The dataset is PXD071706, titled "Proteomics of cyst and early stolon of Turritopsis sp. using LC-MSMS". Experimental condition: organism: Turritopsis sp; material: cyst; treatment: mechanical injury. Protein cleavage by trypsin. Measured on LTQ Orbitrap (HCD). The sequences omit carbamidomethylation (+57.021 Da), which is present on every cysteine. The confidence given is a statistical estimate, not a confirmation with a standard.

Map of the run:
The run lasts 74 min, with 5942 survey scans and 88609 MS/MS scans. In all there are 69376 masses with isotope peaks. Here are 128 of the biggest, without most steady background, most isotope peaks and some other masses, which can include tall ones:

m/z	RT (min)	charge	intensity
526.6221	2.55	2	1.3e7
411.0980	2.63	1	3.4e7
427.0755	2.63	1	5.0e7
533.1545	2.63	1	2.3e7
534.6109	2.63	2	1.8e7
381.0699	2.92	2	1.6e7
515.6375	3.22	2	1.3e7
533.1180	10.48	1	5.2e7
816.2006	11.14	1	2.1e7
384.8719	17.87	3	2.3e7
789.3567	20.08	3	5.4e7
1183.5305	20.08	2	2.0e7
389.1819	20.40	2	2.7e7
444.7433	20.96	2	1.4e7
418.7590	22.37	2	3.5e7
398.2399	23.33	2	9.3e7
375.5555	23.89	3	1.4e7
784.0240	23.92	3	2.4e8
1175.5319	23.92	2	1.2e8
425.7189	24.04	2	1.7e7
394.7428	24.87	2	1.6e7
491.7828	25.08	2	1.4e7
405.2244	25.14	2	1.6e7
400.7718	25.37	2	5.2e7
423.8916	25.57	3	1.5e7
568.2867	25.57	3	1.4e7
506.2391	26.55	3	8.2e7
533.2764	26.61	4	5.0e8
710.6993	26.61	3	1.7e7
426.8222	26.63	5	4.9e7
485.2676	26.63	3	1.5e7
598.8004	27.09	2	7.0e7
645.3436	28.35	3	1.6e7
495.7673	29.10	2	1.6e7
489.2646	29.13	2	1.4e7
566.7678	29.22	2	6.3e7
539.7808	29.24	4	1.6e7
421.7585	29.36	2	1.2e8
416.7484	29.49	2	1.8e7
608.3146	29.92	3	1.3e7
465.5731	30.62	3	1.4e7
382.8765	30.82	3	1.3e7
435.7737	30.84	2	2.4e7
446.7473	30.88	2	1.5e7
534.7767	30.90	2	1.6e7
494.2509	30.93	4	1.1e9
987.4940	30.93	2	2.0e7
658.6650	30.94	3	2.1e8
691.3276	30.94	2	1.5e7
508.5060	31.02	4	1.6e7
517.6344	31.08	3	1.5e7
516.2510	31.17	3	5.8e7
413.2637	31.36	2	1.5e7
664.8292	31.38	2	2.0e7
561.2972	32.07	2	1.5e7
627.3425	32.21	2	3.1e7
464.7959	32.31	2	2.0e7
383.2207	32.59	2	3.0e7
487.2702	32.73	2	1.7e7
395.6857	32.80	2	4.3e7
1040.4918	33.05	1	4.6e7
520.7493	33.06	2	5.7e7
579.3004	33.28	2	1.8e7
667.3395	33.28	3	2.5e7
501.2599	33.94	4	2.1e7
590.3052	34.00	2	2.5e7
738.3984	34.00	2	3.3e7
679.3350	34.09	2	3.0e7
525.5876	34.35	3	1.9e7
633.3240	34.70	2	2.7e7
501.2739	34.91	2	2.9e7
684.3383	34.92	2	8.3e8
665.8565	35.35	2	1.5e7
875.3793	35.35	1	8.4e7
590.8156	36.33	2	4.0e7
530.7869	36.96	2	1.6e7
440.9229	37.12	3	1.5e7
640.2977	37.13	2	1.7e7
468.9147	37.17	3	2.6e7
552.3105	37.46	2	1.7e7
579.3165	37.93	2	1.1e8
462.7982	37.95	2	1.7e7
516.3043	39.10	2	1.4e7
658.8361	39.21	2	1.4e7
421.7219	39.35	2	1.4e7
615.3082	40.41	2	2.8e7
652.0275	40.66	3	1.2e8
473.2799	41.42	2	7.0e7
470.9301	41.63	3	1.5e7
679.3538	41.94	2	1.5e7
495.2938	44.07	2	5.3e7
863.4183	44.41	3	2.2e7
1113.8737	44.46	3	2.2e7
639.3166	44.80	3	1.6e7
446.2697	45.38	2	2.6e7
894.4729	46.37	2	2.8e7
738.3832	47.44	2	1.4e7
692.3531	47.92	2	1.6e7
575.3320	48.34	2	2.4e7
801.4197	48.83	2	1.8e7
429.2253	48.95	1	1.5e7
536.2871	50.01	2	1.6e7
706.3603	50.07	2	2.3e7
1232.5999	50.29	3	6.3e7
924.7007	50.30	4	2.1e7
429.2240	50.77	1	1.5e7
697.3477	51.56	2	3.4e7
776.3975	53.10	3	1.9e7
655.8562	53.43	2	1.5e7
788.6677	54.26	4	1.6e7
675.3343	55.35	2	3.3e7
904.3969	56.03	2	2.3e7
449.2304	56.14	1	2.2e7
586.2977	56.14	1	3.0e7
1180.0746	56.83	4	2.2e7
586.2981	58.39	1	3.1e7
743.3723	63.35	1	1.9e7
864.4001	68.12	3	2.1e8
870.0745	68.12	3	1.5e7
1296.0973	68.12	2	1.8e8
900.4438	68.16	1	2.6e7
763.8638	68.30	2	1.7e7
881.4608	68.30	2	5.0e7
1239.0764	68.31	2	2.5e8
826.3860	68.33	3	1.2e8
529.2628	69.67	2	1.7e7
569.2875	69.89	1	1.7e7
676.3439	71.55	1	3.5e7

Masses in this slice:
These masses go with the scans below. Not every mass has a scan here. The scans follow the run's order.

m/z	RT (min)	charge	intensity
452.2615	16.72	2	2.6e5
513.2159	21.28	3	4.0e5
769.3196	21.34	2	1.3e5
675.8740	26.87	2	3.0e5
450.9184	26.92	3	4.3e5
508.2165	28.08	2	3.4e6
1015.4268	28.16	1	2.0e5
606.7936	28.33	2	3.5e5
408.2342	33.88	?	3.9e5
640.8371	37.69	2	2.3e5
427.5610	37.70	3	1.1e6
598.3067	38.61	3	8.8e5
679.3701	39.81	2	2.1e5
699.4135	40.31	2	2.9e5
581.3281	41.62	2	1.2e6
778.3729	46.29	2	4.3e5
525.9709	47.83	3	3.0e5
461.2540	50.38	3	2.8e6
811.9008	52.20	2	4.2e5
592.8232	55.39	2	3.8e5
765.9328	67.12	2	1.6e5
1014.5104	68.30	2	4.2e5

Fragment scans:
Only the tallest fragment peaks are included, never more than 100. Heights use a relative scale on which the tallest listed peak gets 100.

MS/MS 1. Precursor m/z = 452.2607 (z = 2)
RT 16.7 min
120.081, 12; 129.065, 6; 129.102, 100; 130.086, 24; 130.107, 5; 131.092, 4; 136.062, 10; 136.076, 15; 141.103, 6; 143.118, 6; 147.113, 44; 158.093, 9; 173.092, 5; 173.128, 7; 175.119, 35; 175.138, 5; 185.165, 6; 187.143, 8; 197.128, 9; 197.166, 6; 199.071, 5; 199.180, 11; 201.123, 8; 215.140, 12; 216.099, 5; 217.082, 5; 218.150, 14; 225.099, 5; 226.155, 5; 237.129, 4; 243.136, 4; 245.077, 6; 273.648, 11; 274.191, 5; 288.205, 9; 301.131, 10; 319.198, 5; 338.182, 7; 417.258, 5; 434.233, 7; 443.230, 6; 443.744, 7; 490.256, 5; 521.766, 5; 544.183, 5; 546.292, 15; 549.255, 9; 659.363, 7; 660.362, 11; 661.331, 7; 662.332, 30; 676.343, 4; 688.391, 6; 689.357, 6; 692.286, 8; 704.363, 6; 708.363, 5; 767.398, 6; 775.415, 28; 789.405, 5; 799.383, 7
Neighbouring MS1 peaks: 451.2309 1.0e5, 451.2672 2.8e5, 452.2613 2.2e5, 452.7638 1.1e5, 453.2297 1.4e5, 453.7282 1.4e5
Peptide: KLLDDTAK
Posterior probability: 99%
Assigned peaks: 129.102 (y1-H2O), 130.086 (y1-NH3), 130.107 (y1-H2O iso1), 147.113 (y1), 201.123 (y2-NH3), 218.150 (y2), 319.198 (y3), 434.233 (y4), 443.744 (prec-NH3++), 549.255 (y5), 662.332 (y6), 775.415 (y7)

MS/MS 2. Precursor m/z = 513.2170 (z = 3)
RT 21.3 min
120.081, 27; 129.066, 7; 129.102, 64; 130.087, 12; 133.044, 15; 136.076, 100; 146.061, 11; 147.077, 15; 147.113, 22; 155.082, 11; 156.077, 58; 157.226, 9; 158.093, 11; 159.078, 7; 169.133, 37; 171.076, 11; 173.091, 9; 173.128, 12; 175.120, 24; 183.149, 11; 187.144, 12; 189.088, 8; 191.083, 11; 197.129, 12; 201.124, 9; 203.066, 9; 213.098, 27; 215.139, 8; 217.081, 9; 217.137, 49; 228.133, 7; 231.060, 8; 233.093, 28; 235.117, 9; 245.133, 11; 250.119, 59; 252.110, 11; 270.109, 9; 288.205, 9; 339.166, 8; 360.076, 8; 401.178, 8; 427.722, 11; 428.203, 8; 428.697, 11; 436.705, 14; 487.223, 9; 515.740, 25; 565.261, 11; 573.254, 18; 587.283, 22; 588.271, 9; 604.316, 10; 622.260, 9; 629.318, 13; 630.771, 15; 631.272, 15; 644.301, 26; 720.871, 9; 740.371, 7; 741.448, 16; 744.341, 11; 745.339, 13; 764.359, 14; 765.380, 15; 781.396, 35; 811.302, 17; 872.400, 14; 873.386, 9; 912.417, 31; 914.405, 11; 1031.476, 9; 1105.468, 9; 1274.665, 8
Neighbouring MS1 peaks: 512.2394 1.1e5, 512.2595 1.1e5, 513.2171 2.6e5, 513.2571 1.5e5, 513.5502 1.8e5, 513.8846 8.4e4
Peptide: NYDDGTQDRPYGH
Posterior probability: 99%
Assigned peaks: 136.076 (imm Y), 156.077 (y1), 213.098 (y2), 250.119 (a2), 436.705 (y7++), 487.223 (y8++), 515.740 (y9++), 573.254 (y10++), 622.260 (y11-NH3++), 629.318 (y5), 630.771 (y11++), 631.272 (y11++ iso1), 744.341 (y6), 872.400 (y7)

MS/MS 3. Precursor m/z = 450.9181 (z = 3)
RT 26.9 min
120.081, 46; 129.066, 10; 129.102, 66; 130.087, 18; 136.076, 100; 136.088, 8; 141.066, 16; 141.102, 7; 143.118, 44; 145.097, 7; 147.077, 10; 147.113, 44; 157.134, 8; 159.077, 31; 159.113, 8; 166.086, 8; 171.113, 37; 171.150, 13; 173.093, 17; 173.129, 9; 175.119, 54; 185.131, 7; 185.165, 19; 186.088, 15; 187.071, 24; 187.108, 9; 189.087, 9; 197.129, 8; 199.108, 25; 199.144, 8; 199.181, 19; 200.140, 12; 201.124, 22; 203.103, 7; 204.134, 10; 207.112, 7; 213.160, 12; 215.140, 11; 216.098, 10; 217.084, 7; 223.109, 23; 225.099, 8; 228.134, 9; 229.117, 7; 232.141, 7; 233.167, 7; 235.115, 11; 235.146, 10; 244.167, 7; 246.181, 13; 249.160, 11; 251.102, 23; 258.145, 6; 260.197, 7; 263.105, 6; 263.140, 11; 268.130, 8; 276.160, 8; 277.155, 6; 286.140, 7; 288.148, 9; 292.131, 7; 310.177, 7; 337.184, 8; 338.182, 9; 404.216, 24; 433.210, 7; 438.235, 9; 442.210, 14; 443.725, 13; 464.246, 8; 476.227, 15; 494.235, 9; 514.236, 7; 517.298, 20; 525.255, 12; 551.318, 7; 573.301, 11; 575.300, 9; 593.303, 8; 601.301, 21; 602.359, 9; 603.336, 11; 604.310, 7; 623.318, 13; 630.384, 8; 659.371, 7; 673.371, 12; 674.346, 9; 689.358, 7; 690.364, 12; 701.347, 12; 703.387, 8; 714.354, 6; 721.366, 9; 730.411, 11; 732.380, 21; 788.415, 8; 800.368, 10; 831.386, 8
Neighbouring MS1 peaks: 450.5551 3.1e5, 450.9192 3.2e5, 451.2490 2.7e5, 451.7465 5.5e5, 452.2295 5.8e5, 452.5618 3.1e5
Peptide: HPASTVQILGAEK
Posterior probability: 90%
Assigned peaks: 129.102 (y1-H2O), 130.087 (y1-NH3), 147.113 (y1), 235.115 (b2), 258.145 (y2-H2O), 276.160 (y2), 288.148 (b3-H2O), 404.216 (y4), 476.227 (b5-H2O), 494.235 (b5), 517.298 (y5), 575.300 (b6-H2O), 593.303 (b6), 630.384 (y6), 721.366 (b7)

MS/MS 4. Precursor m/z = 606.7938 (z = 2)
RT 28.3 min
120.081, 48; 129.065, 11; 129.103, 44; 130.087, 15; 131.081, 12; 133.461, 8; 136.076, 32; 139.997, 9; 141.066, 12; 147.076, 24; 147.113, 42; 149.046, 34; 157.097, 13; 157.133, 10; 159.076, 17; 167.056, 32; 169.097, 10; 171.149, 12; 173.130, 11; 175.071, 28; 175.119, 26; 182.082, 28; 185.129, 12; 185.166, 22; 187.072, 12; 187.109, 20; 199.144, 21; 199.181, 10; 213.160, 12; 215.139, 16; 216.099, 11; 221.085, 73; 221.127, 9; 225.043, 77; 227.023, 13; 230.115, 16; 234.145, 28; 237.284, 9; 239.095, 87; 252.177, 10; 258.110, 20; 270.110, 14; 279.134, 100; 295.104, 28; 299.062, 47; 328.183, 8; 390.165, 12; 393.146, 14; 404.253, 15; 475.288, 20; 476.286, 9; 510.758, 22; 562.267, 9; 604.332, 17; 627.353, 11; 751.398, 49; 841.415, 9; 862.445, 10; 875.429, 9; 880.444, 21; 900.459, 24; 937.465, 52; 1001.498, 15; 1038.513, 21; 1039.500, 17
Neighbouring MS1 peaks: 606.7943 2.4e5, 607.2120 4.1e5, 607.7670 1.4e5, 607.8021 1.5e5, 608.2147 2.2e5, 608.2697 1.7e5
Peptide: SSTGEFEAGISK
Posterior probability: 99%
Assigned peaks: 120.081 (imm F), 129.103 (y1-H2O), 130.087 (y1-NH3), 147.076 (a2), 147.113 (y1), 175.071 (b2), 234.145 (y2), 258.110 (b3-H2O), 404.253 (y4), 475.288 (y5), 510.758 (y10-H2O++), 604.332 (y6), 751.398 (y7), 880.444 (y8), 937.465 (y9), 1038.513 (y10)

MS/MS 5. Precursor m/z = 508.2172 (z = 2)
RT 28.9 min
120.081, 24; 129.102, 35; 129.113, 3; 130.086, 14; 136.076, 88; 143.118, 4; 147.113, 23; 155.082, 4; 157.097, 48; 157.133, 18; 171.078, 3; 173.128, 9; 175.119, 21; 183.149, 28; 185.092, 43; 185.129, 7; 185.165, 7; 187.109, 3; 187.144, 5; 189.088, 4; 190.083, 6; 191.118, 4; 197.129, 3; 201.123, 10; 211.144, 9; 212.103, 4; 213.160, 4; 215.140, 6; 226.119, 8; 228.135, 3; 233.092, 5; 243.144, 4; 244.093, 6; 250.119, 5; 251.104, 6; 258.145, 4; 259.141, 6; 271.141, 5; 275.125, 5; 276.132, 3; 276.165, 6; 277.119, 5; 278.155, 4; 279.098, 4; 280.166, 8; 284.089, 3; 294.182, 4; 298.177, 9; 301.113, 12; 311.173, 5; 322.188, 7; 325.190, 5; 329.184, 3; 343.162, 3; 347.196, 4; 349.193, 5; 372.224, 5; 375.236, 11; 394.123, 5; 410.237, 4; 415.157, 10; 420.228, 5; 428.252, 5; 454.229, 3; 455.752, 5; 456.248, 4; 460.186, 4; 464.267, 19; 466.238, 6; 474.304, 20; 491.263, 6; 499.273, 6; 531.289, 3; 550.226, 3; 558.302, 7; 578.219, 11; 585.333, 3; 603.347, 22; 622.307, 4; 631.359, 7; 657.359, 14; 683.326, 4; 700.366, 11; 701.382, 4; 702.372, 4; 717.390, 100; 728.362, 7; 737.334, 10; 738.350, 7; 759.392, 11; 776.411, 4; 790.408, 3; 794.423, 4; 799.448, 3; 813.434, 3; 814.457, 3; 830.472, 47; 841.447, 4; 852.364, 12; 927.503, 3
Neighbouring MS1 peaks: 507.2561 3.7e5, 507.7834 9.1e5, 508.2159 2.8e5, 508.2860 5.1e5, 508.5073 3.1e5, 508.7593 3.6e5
Peptide: YDDMAAAMK
Posterior probability: 99%
Assigned peaks: 129.102 (y1-H2O), 130.086 (y1-NH3), 136.076 (imm Y), 147.113 (y1), 251.104 (a2), 278.155 (y2), 279.098 (b2), 349.193 (y3), 394.123 (b3), 420.228 (y4), 491.263 (y5), 622.307 (y6), 737.334 (y7), 852.364 (y8)

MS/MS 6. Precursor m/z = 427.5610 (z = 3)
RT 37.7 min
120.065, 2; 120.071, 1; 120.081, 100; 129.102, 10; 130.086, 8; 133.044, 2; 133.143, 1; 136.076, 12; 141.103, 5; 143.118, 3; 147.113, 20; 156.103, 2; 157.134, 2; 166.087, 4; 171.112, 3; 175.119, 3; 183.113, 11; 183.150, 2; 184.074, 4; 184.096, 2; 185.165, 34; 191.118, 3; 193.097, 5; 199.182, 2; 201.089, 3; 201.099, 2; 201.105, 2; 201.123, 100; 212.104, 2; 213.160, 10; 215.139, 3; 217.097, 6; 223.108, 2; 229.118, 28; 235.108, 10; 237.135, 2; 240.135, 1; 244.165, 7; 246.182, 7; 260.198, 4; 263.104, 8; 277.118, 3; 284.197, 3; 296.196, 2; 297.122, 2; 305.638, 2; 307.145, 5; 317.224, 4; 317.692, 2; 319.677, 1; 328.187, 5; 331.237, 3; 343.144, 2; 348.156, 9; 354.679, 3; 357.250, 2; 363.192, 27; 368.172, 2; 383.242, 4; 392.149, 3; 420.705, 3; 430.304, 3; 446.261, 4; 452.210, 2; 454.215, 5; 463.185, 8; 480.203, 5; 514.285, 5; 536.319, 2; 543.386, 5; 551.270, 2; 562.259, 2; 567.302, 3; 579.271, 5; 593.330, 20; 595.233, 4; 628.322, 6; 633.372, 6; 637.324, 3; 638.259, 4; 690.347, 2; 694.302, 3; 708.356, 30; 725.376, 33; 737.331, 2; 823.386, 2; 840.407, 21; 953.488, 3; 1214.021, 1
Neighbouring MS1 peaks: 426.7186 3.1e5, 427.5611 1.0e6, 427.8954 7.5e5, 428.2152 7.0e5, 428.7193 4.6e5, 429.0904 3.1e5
Peptide: DLVIDPNMHVK
Posterior probability: 99%
Assigned peaks: 129.102 (y1-H2O), 130.086 (y1-NH3), 147.113 (y1), 185.165 (int LV-CO), 201.123 (a2), 212.104 (int PN), 213.160 (int LV), 229.118 (b2), 237.135 (int HV), 246.182 (y2), 328.187 (b3), 343.144 (int PNM), 354.679 (y6-NH3++), 363.192 (y6++), 383.242 (y3), 420.705 (y7++), 480.203 (int PNMH), 514.285 (y4), 579.271 (int PNMHV), 628.322 (y5), 708.356 (y6-NH3), 725.376 (y6), 823.386 (y7-NH3), 840.407 (y7), 953.488 (y8)

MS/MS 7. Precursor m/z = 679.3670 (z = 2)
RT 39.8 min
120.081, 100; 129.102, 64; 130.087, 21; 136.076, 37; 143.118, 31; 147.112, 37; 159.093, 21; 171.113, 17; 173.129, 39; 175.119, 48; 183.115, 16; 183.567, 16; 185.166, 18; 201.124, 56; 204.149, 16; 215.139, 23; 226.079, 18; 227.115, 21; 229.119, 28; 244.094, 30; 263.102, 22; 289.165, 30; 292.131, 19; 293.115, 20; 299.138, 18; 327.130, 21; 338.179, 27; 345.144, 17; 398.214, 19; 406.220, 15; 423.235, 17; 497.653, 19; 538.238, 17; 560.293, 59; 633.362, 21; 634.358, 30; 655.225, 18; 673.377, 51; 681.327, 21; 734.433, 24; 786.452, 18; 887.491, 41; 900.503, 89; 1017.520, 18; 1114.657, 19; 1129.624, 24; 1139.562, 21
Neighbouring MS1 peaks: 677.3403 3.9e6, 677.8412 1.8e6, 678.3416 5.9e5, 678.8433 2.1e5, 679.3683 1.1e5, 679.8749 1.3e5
Peptide: ENTINLIHTFR
Posterior probability: 99%
Assigned peaks: 120.081 (imm F), 175.119 (y1), 226.079 (b2-H2O), 244.094 (b2), 327.130 (b3-H2O), 345.144 (b3), 423.235 (y3), 560.293 (y4), 673.377 (y5), 786.452 (y6), 900.503 (y7)

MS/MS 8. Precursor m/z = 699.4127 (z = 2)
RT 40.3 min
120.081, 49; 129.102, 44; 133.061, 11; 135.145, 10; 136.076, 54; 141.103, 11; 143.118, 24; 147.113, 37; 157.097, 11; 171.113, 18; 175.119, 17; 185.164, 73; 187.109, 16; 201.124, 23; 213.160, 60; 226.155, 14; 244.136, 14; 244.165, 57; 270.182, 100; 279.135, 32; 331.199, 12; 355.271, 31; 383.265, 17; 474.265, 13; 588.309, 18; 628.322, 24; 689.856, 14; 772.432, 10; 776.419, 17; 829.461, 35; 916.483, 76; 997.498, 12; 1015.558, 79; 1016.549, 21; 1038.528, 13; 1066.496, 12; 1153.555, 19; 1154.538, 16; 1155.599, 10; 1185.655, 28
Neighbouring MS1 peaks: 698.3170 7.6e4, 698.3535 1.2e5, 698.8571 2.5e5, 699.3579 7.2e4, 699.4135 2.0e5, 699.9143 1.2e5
Peptide: IVGIVSGALNNAAAK
Posterior probability: 99%
Assigned peaks: 129.102 (y1-H2O), 143.118 (int GI-CO), 147.113 (y1), 157.097 (int VG), 171.113 (int GI), 185.164 (a2), 187.109 (int VS), 201.124 (y2-NH3), 213.160 (b2), 270.182 (b3), 355.271 (a4), 383.265 (b4), 474.265 (y5), 588.309 (y6), 772.432 (y8), 829.461 (y9), 916.483 (y10), 1015.558 (y11), 1185.655 (y13)

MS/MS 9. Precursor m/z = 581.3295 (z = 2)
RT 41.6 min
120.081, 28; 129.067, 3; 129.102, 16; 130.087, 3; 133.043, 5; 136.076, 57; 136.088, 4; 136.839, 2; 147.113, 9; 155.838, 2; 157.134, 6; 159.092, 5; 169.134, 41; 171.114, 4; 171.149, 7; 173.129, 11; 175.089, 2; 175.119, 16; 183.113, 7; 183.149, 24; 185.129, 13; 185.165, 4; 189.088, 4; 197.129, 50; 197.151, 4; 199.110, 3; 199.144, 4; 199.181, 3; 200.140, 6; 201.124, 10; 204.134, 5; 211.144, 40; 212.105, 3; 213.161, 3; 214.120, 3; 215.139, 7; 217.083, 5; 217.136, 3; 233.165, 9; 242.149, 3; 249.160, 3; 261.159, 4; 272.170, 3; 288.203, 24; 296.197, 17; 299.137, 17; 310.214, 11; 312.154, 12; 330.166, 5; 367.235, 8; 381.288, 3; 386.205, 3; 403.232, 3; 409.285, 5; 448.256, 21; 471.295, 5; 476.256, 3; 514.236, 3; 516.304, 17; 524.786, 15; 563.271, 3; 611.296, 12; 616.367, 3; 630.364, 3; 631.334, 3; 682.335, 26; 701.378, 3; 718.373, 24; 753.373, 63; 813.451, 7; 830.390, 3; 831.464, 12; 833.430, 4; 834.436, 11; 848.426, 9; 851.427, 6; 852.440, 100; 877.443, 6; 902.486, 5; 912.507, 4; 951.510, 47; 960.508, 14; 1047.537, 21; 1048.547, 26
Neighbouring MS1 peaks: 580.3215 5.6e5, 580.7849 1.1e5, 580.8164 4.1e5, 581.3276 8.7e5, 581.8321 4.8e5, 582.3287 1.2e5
Peptide: LPVVAACIYR
Posterior probability: 98%
Assigned peaks: 133.043 (imm C(cam)), 136.076 (imm Y), 169.134 (int PV-CO), 171.114 (int VA), 171.149 (int VV-CO), 175.119 (y1), 183.149 (a2), 197.129 (int PV), 199.144 (int VV), 211.144 (b2), 242.149 (int VAA), 296.197 (int PVV), 310.214 (b3), 367.235 (int PVVA), 381.288 (a4), 409.285 (b4), 476.256 (y8++), 524.786 (y9++), 611.296 (y4), 682.335 (y5), 753.373 (y6), 852.440 (y7), 951.510 (y8)

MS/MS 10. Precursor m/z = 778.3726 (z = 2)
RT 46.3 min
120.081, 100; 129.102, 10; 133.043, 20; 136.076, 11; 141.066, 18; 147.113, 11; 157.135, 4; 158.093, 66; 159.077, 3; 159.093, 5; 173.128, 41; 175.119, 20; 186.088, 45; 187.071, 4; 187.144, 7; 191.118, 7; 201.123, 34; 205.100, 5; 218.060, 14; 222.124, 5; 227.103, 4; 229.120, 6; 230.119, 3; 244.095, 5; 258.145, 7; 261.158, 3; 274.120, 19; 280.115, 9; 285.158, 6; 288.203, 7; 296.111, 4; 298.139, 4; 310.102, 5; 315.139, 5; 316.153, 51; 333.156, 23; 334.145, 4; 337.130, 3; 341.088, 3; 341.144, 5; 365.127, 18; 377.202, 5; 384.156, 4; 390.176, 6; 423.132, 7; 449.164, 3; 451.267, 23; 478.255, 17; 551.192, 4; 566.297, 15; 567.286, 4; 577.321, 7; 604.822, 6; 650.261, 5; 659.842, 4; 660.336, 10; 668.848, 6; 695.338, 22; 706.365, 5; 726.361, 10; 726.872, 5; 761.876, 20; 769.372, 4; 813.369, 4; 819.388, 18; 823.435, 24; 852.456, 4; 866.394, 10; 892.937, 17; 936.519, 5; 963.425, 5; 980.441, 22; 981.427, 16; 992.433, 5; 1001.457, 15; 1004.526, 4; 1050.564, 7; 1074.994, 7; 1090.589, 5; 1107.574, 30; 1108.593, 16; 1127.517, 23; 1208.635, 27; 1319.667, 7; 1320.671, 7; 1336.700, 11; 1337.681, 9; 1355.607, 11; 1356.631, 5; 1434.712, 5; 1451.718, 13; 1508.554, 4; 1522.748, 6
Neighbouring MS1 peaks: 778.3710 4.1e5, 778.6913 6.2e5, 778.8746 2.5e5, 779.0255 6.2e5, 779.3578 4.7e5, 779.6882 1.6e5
Peptide: not identified

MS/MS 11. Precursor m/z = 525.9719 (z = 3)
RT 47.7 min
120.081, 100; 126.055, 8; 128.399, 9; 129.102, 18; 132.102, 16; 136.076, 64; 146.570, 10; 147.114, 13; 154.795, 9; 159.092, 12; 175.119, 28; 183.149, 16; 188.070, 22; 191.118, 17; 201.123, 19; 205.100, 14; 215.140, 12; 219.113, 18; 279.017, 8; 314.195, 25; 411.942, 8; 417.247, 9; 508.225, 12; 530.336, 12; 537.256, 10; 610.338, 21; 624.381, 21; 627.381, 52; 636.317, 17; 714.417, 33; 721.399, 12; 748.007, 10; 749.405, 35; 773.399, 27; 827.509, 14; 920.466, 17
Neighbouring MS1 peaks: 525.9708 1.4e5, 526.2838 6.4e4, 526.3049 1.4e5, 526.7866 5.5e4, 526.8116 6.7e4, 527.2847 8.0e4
Peptide: [Delta:H(2)C(2)]-KHNMVIISPILER
Posterior probability: 35%
Alternative assignments: other - 65%
Assigned peaks: 175.119 (y1), 314.195 (y5++), 417.247 (y3), 530.336 (y4), 537.256 (b4), 627.381 (y5), 636.317 (b5), 714.417 (y6), 749.405 (b6), 827.509 (y7)

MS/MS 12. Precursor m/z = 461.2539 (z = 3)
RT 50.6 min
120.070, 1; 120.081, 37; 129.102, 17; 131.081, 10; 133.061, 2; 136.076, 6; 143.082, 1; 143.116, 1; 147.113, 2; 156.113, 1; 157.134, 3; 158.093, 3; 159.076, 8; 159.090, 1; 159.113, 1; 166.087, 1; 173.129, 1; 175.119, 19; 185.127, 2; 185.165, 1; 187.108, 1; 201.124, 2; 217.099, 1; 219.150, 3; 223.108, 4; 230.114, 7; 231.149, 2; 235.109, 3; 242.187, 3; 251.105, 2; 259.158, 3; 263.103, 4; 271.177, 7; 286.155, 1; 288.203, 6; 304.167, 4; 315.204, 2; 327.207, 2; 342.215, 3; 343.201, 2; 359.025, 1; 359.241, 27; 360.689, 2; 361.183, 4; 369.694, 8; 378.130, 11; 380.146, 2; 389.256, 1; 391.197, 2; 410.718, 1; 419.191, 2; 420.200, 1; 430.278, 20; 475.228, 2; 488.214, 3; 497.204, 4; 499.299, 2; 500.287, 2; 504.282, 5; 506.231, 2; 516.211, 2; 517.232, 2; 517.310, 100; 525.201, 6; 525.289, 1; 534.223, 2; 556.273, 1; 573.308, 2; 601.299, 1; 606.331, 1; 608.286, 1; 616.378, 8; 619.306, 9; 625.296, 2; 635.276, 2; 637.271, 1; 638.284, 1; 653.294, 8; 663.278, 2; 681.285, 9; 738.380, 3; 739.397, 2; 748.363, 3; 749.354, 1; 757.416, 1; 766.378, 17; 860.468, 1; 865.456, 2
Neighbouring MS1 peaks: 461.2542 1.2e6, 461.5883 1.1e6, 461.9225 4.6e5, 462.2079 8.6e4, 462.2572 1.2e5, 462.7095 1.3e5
Peptide: IKFDDFVSAAIR
Posterior probability: 98%
Assigned peaks: 120.081 (imm F), 131.081 (int SA-CO), 143.082 (int AA), 157.134 (int AI-CO), 158.093 (y1-NH3), 159.076 (int SA), 159.113 (int VS-CO), 175.119 (y1), 185.127 (int AI), 187.108 (int VS), 230.114 (int SAA), 235.109 (int FD-CO), 242.187 (b2), 259.158 (y5++), 263.103 (int FD), 271.177 (y2-NH3), 288.203 (y2), 342.215 (y3-NH3), 359.241 (y3), 378.130 (int FDD), 389.256 (b3), 391.197 (int KFD), 430.278 (y4), 499.299 (y5-H2O), 500.287 (y5-NH3), 504.282 (b4), 517.310 (y5), 525.201 (int FDDF), 601.299 (b5-H2O), 616.378 (y6), 619.306 (b5), 738.380 (a6), 748.363 (b6-H2O), 749.354 (b6-NH3), 766.378 (b6), 860.468 (y8-H2O)

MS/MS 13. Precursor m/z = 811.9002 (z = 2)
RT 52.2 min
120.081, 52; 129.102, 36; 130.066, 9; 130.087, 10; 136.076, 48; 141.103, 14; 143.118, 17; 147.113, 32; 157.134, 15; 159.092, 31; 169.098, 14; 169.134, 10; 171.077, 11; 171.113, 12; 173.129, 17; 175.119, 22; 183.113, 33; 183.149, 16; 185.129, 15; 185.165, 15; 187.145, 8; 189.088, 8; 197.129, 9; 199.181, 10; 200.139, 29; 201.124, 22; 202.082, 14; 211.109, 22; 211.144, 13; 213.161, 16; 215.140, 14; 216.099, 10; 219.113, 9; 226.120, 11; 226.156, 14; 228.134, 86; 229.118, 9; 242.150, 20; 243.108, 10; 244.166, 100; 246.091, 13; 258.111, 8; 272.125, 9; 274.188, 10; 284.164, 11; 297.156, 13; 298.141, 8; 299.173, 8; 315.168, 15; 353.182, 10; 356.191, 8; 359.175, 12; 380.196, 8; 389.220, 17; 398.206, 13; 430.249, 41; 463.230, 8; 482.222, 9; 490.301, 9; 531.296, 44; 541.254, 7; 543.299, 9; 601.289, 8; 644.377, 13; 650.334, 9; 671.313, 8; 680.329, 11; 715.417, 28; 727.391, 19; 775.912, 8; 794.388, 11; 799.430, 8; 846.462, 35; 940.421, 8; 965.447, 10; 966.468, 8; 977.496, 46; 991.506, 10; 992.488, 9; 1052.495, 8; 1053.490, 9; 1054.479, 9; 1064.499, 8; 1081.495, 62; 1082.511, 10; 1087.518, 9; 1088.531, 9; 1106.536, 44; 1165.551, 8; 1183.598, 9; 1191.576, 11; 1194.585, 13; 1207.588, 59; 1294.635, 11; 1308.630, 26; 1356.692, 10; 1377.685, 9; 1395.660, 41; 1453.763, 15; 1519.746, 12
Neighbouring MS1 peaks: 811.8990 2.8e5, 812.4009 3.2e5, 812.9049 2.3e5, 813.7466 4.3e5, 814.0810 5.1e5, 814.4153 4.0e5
Peptide: LNSTTEMMAITWPK
Posterior probability: 99%
Assigned peaks: 129.102 (y1-H2O), 130.087 (y1-NH3), 147.113 (y1), 157.134 (int AI-CO), 159.092 (imm W), 171.077 (int ST-H2O), 185.129 (int AI), 187.145 (int IT-CO), 189.088 (int ST), 197.129 (int IT-H2O), 200.139 (a2), 202.082 (int NS), 211.109 (b2-NH3), 215.140 (int IT), 226.156 (y2-H2O), 228.134 (b2), 244.166 (y2), 297.156 (b3-H2O), 298.141 (b3-NH3), 315.168 (b3), 398.206 (b4-H2O), 430.249 (y3), 531.296 (y4), 644.377 (y5), 715.417 (y6), 846.462 (y7), 977.496 (y8), 1088.531 (y9-H2O), 1106.536 (y9), 1207.588 (y10), 1308.630 (y11), 1395.660 (y12)

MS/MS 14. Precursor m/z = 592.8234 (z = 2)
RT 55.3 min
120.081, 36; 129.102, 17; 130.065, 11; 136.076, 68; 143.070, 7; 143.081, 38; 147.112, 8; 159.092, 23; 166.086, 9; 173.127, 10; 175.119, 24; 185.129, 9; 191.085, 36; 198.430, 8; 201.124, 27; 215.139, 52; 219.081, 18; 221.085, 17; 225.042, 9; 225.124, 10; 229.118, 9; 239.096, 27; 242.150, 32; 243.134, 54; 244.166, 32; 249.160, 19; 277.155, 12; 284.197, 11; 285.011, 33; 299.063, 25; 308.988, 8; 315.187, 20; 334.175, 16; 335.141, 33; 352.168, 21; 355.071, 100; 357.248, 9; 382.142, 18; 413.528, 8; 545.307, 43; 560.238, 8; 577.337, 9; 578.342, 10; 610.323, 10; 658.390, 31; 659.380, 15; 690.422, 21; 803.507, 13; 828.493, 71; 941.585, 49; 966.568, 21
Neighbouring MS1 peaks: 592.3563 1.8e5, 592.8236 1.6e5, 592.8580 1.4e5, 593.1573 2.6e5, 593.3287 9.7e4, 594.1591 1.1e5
Peptide: SMYLLGYIPK
Posterior probability: 99%
Assigned peaks: 129.102 (y1-H2O), 136.076 (imm Y), 147.112 (y1), 191.085 (a2), 219.081 (b2), 244.166 (y2), 284.197 (int LLG), 334.175 (int LGY), 357.248 (y3), 382.142 (b3), 577.337 (y5), 690.422 (y6), 803.507 (y7), 966.568 (y8)

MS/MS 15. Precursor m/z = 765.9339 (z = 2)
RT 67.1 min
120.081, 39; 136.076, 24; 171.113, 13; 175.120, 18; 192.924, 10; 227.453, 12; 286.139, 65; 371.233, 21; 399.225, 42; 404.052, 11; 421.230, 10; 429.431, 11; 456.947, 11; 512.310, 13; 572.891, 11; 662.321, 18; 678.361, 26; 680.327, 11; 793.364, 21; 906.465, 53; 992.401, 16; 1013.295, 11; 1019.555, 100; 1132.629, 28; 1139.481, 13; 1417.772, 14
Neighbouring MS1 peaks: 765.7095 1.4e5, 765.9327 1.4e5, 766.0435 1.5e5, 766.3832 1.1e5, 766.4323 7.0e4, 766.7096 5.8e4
Peptide: IGDLIILDQFIDR
Posterior probability: 99%
Assigned peaks: 120.081 (imm F), 171.113 (b2), 175.120 (y1), 286.139 (b3), 399.225 (b4), 512.310 (b5), 678.361 (y5), 906.465 (y7), 1019.555 (y8), 1132.629 (y9), 1417.772 (y12)

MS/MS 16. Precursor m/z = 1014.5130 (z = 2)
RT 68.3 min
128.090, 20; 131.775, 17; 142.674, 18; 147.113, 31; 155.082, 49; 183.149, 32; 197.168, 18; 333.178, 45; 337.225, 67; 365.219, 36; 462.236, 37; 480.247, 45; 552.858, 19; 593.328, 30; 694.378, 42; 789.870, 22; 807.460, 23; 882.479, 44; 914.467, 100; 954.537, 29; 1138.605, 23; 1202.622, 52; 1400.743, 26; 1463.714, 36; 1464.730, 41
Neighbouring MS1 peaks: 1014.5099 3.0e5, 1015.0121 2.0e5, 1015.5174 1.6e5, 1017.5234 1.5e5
Peptide: EAPGPINFTM[Oxidation]FLTLFGEK
Posterior probability: 99%
Assigned peaks: 147.113 (y1), 155.082 (int PG), 333.178 (y3), 365.219 (int PGPI), 462.236 (y4-H2O), 480.247 (y4), 593.328 (y5), 694.378 (y6), 807.460 (y7), 882.479 (y16-CH4SO++), 914.467 (y16++), 954.537 (y8), 1202.622 (y10), 1463.714 (y12), 1464.730 (y12 iso1)

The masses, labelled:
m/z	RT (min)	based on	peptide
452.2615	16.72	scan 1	KLLDDTAK
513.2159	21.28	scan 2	NYDDGTQDRPYGH
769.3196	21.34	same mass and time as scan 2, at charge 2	NYDDGTQDRPYGH
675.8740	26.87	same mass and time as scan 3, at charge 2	HPASTVQILGAEK
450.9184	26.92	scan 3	HPASTVQILGAEK
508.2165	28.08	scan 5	YDDMAAAMK
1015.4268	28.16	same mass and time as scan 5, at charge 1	YDDMAAAMK
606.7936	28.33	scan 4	SSTGEFEAGISK
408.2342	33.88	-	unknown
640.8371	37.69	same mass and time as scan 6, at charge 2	DLVIDPNMHVK
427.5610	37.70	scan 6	DLVIDPNMHVK
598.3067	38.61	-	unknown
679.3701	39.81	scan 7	ENTINLIHTFR
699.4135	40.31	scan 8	IVGIVSGALNNAAAK
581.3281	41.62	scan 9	LPVVAACIYR
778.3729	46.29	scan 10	unknown
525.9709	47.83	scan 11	[Delta:H(2)C(2)]-KHNMVIISPILER (only a guess)
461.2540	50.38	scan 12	IKFDDFVSAAIR
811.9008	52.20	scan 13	LNSTTEMMAITWPK
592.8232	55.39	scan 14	SMYLLGYIPK
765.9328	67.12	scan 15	IGDLIILDQFIDR
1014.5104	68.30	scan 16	EAPGPINFTM[Oxidation]FLTLFGEK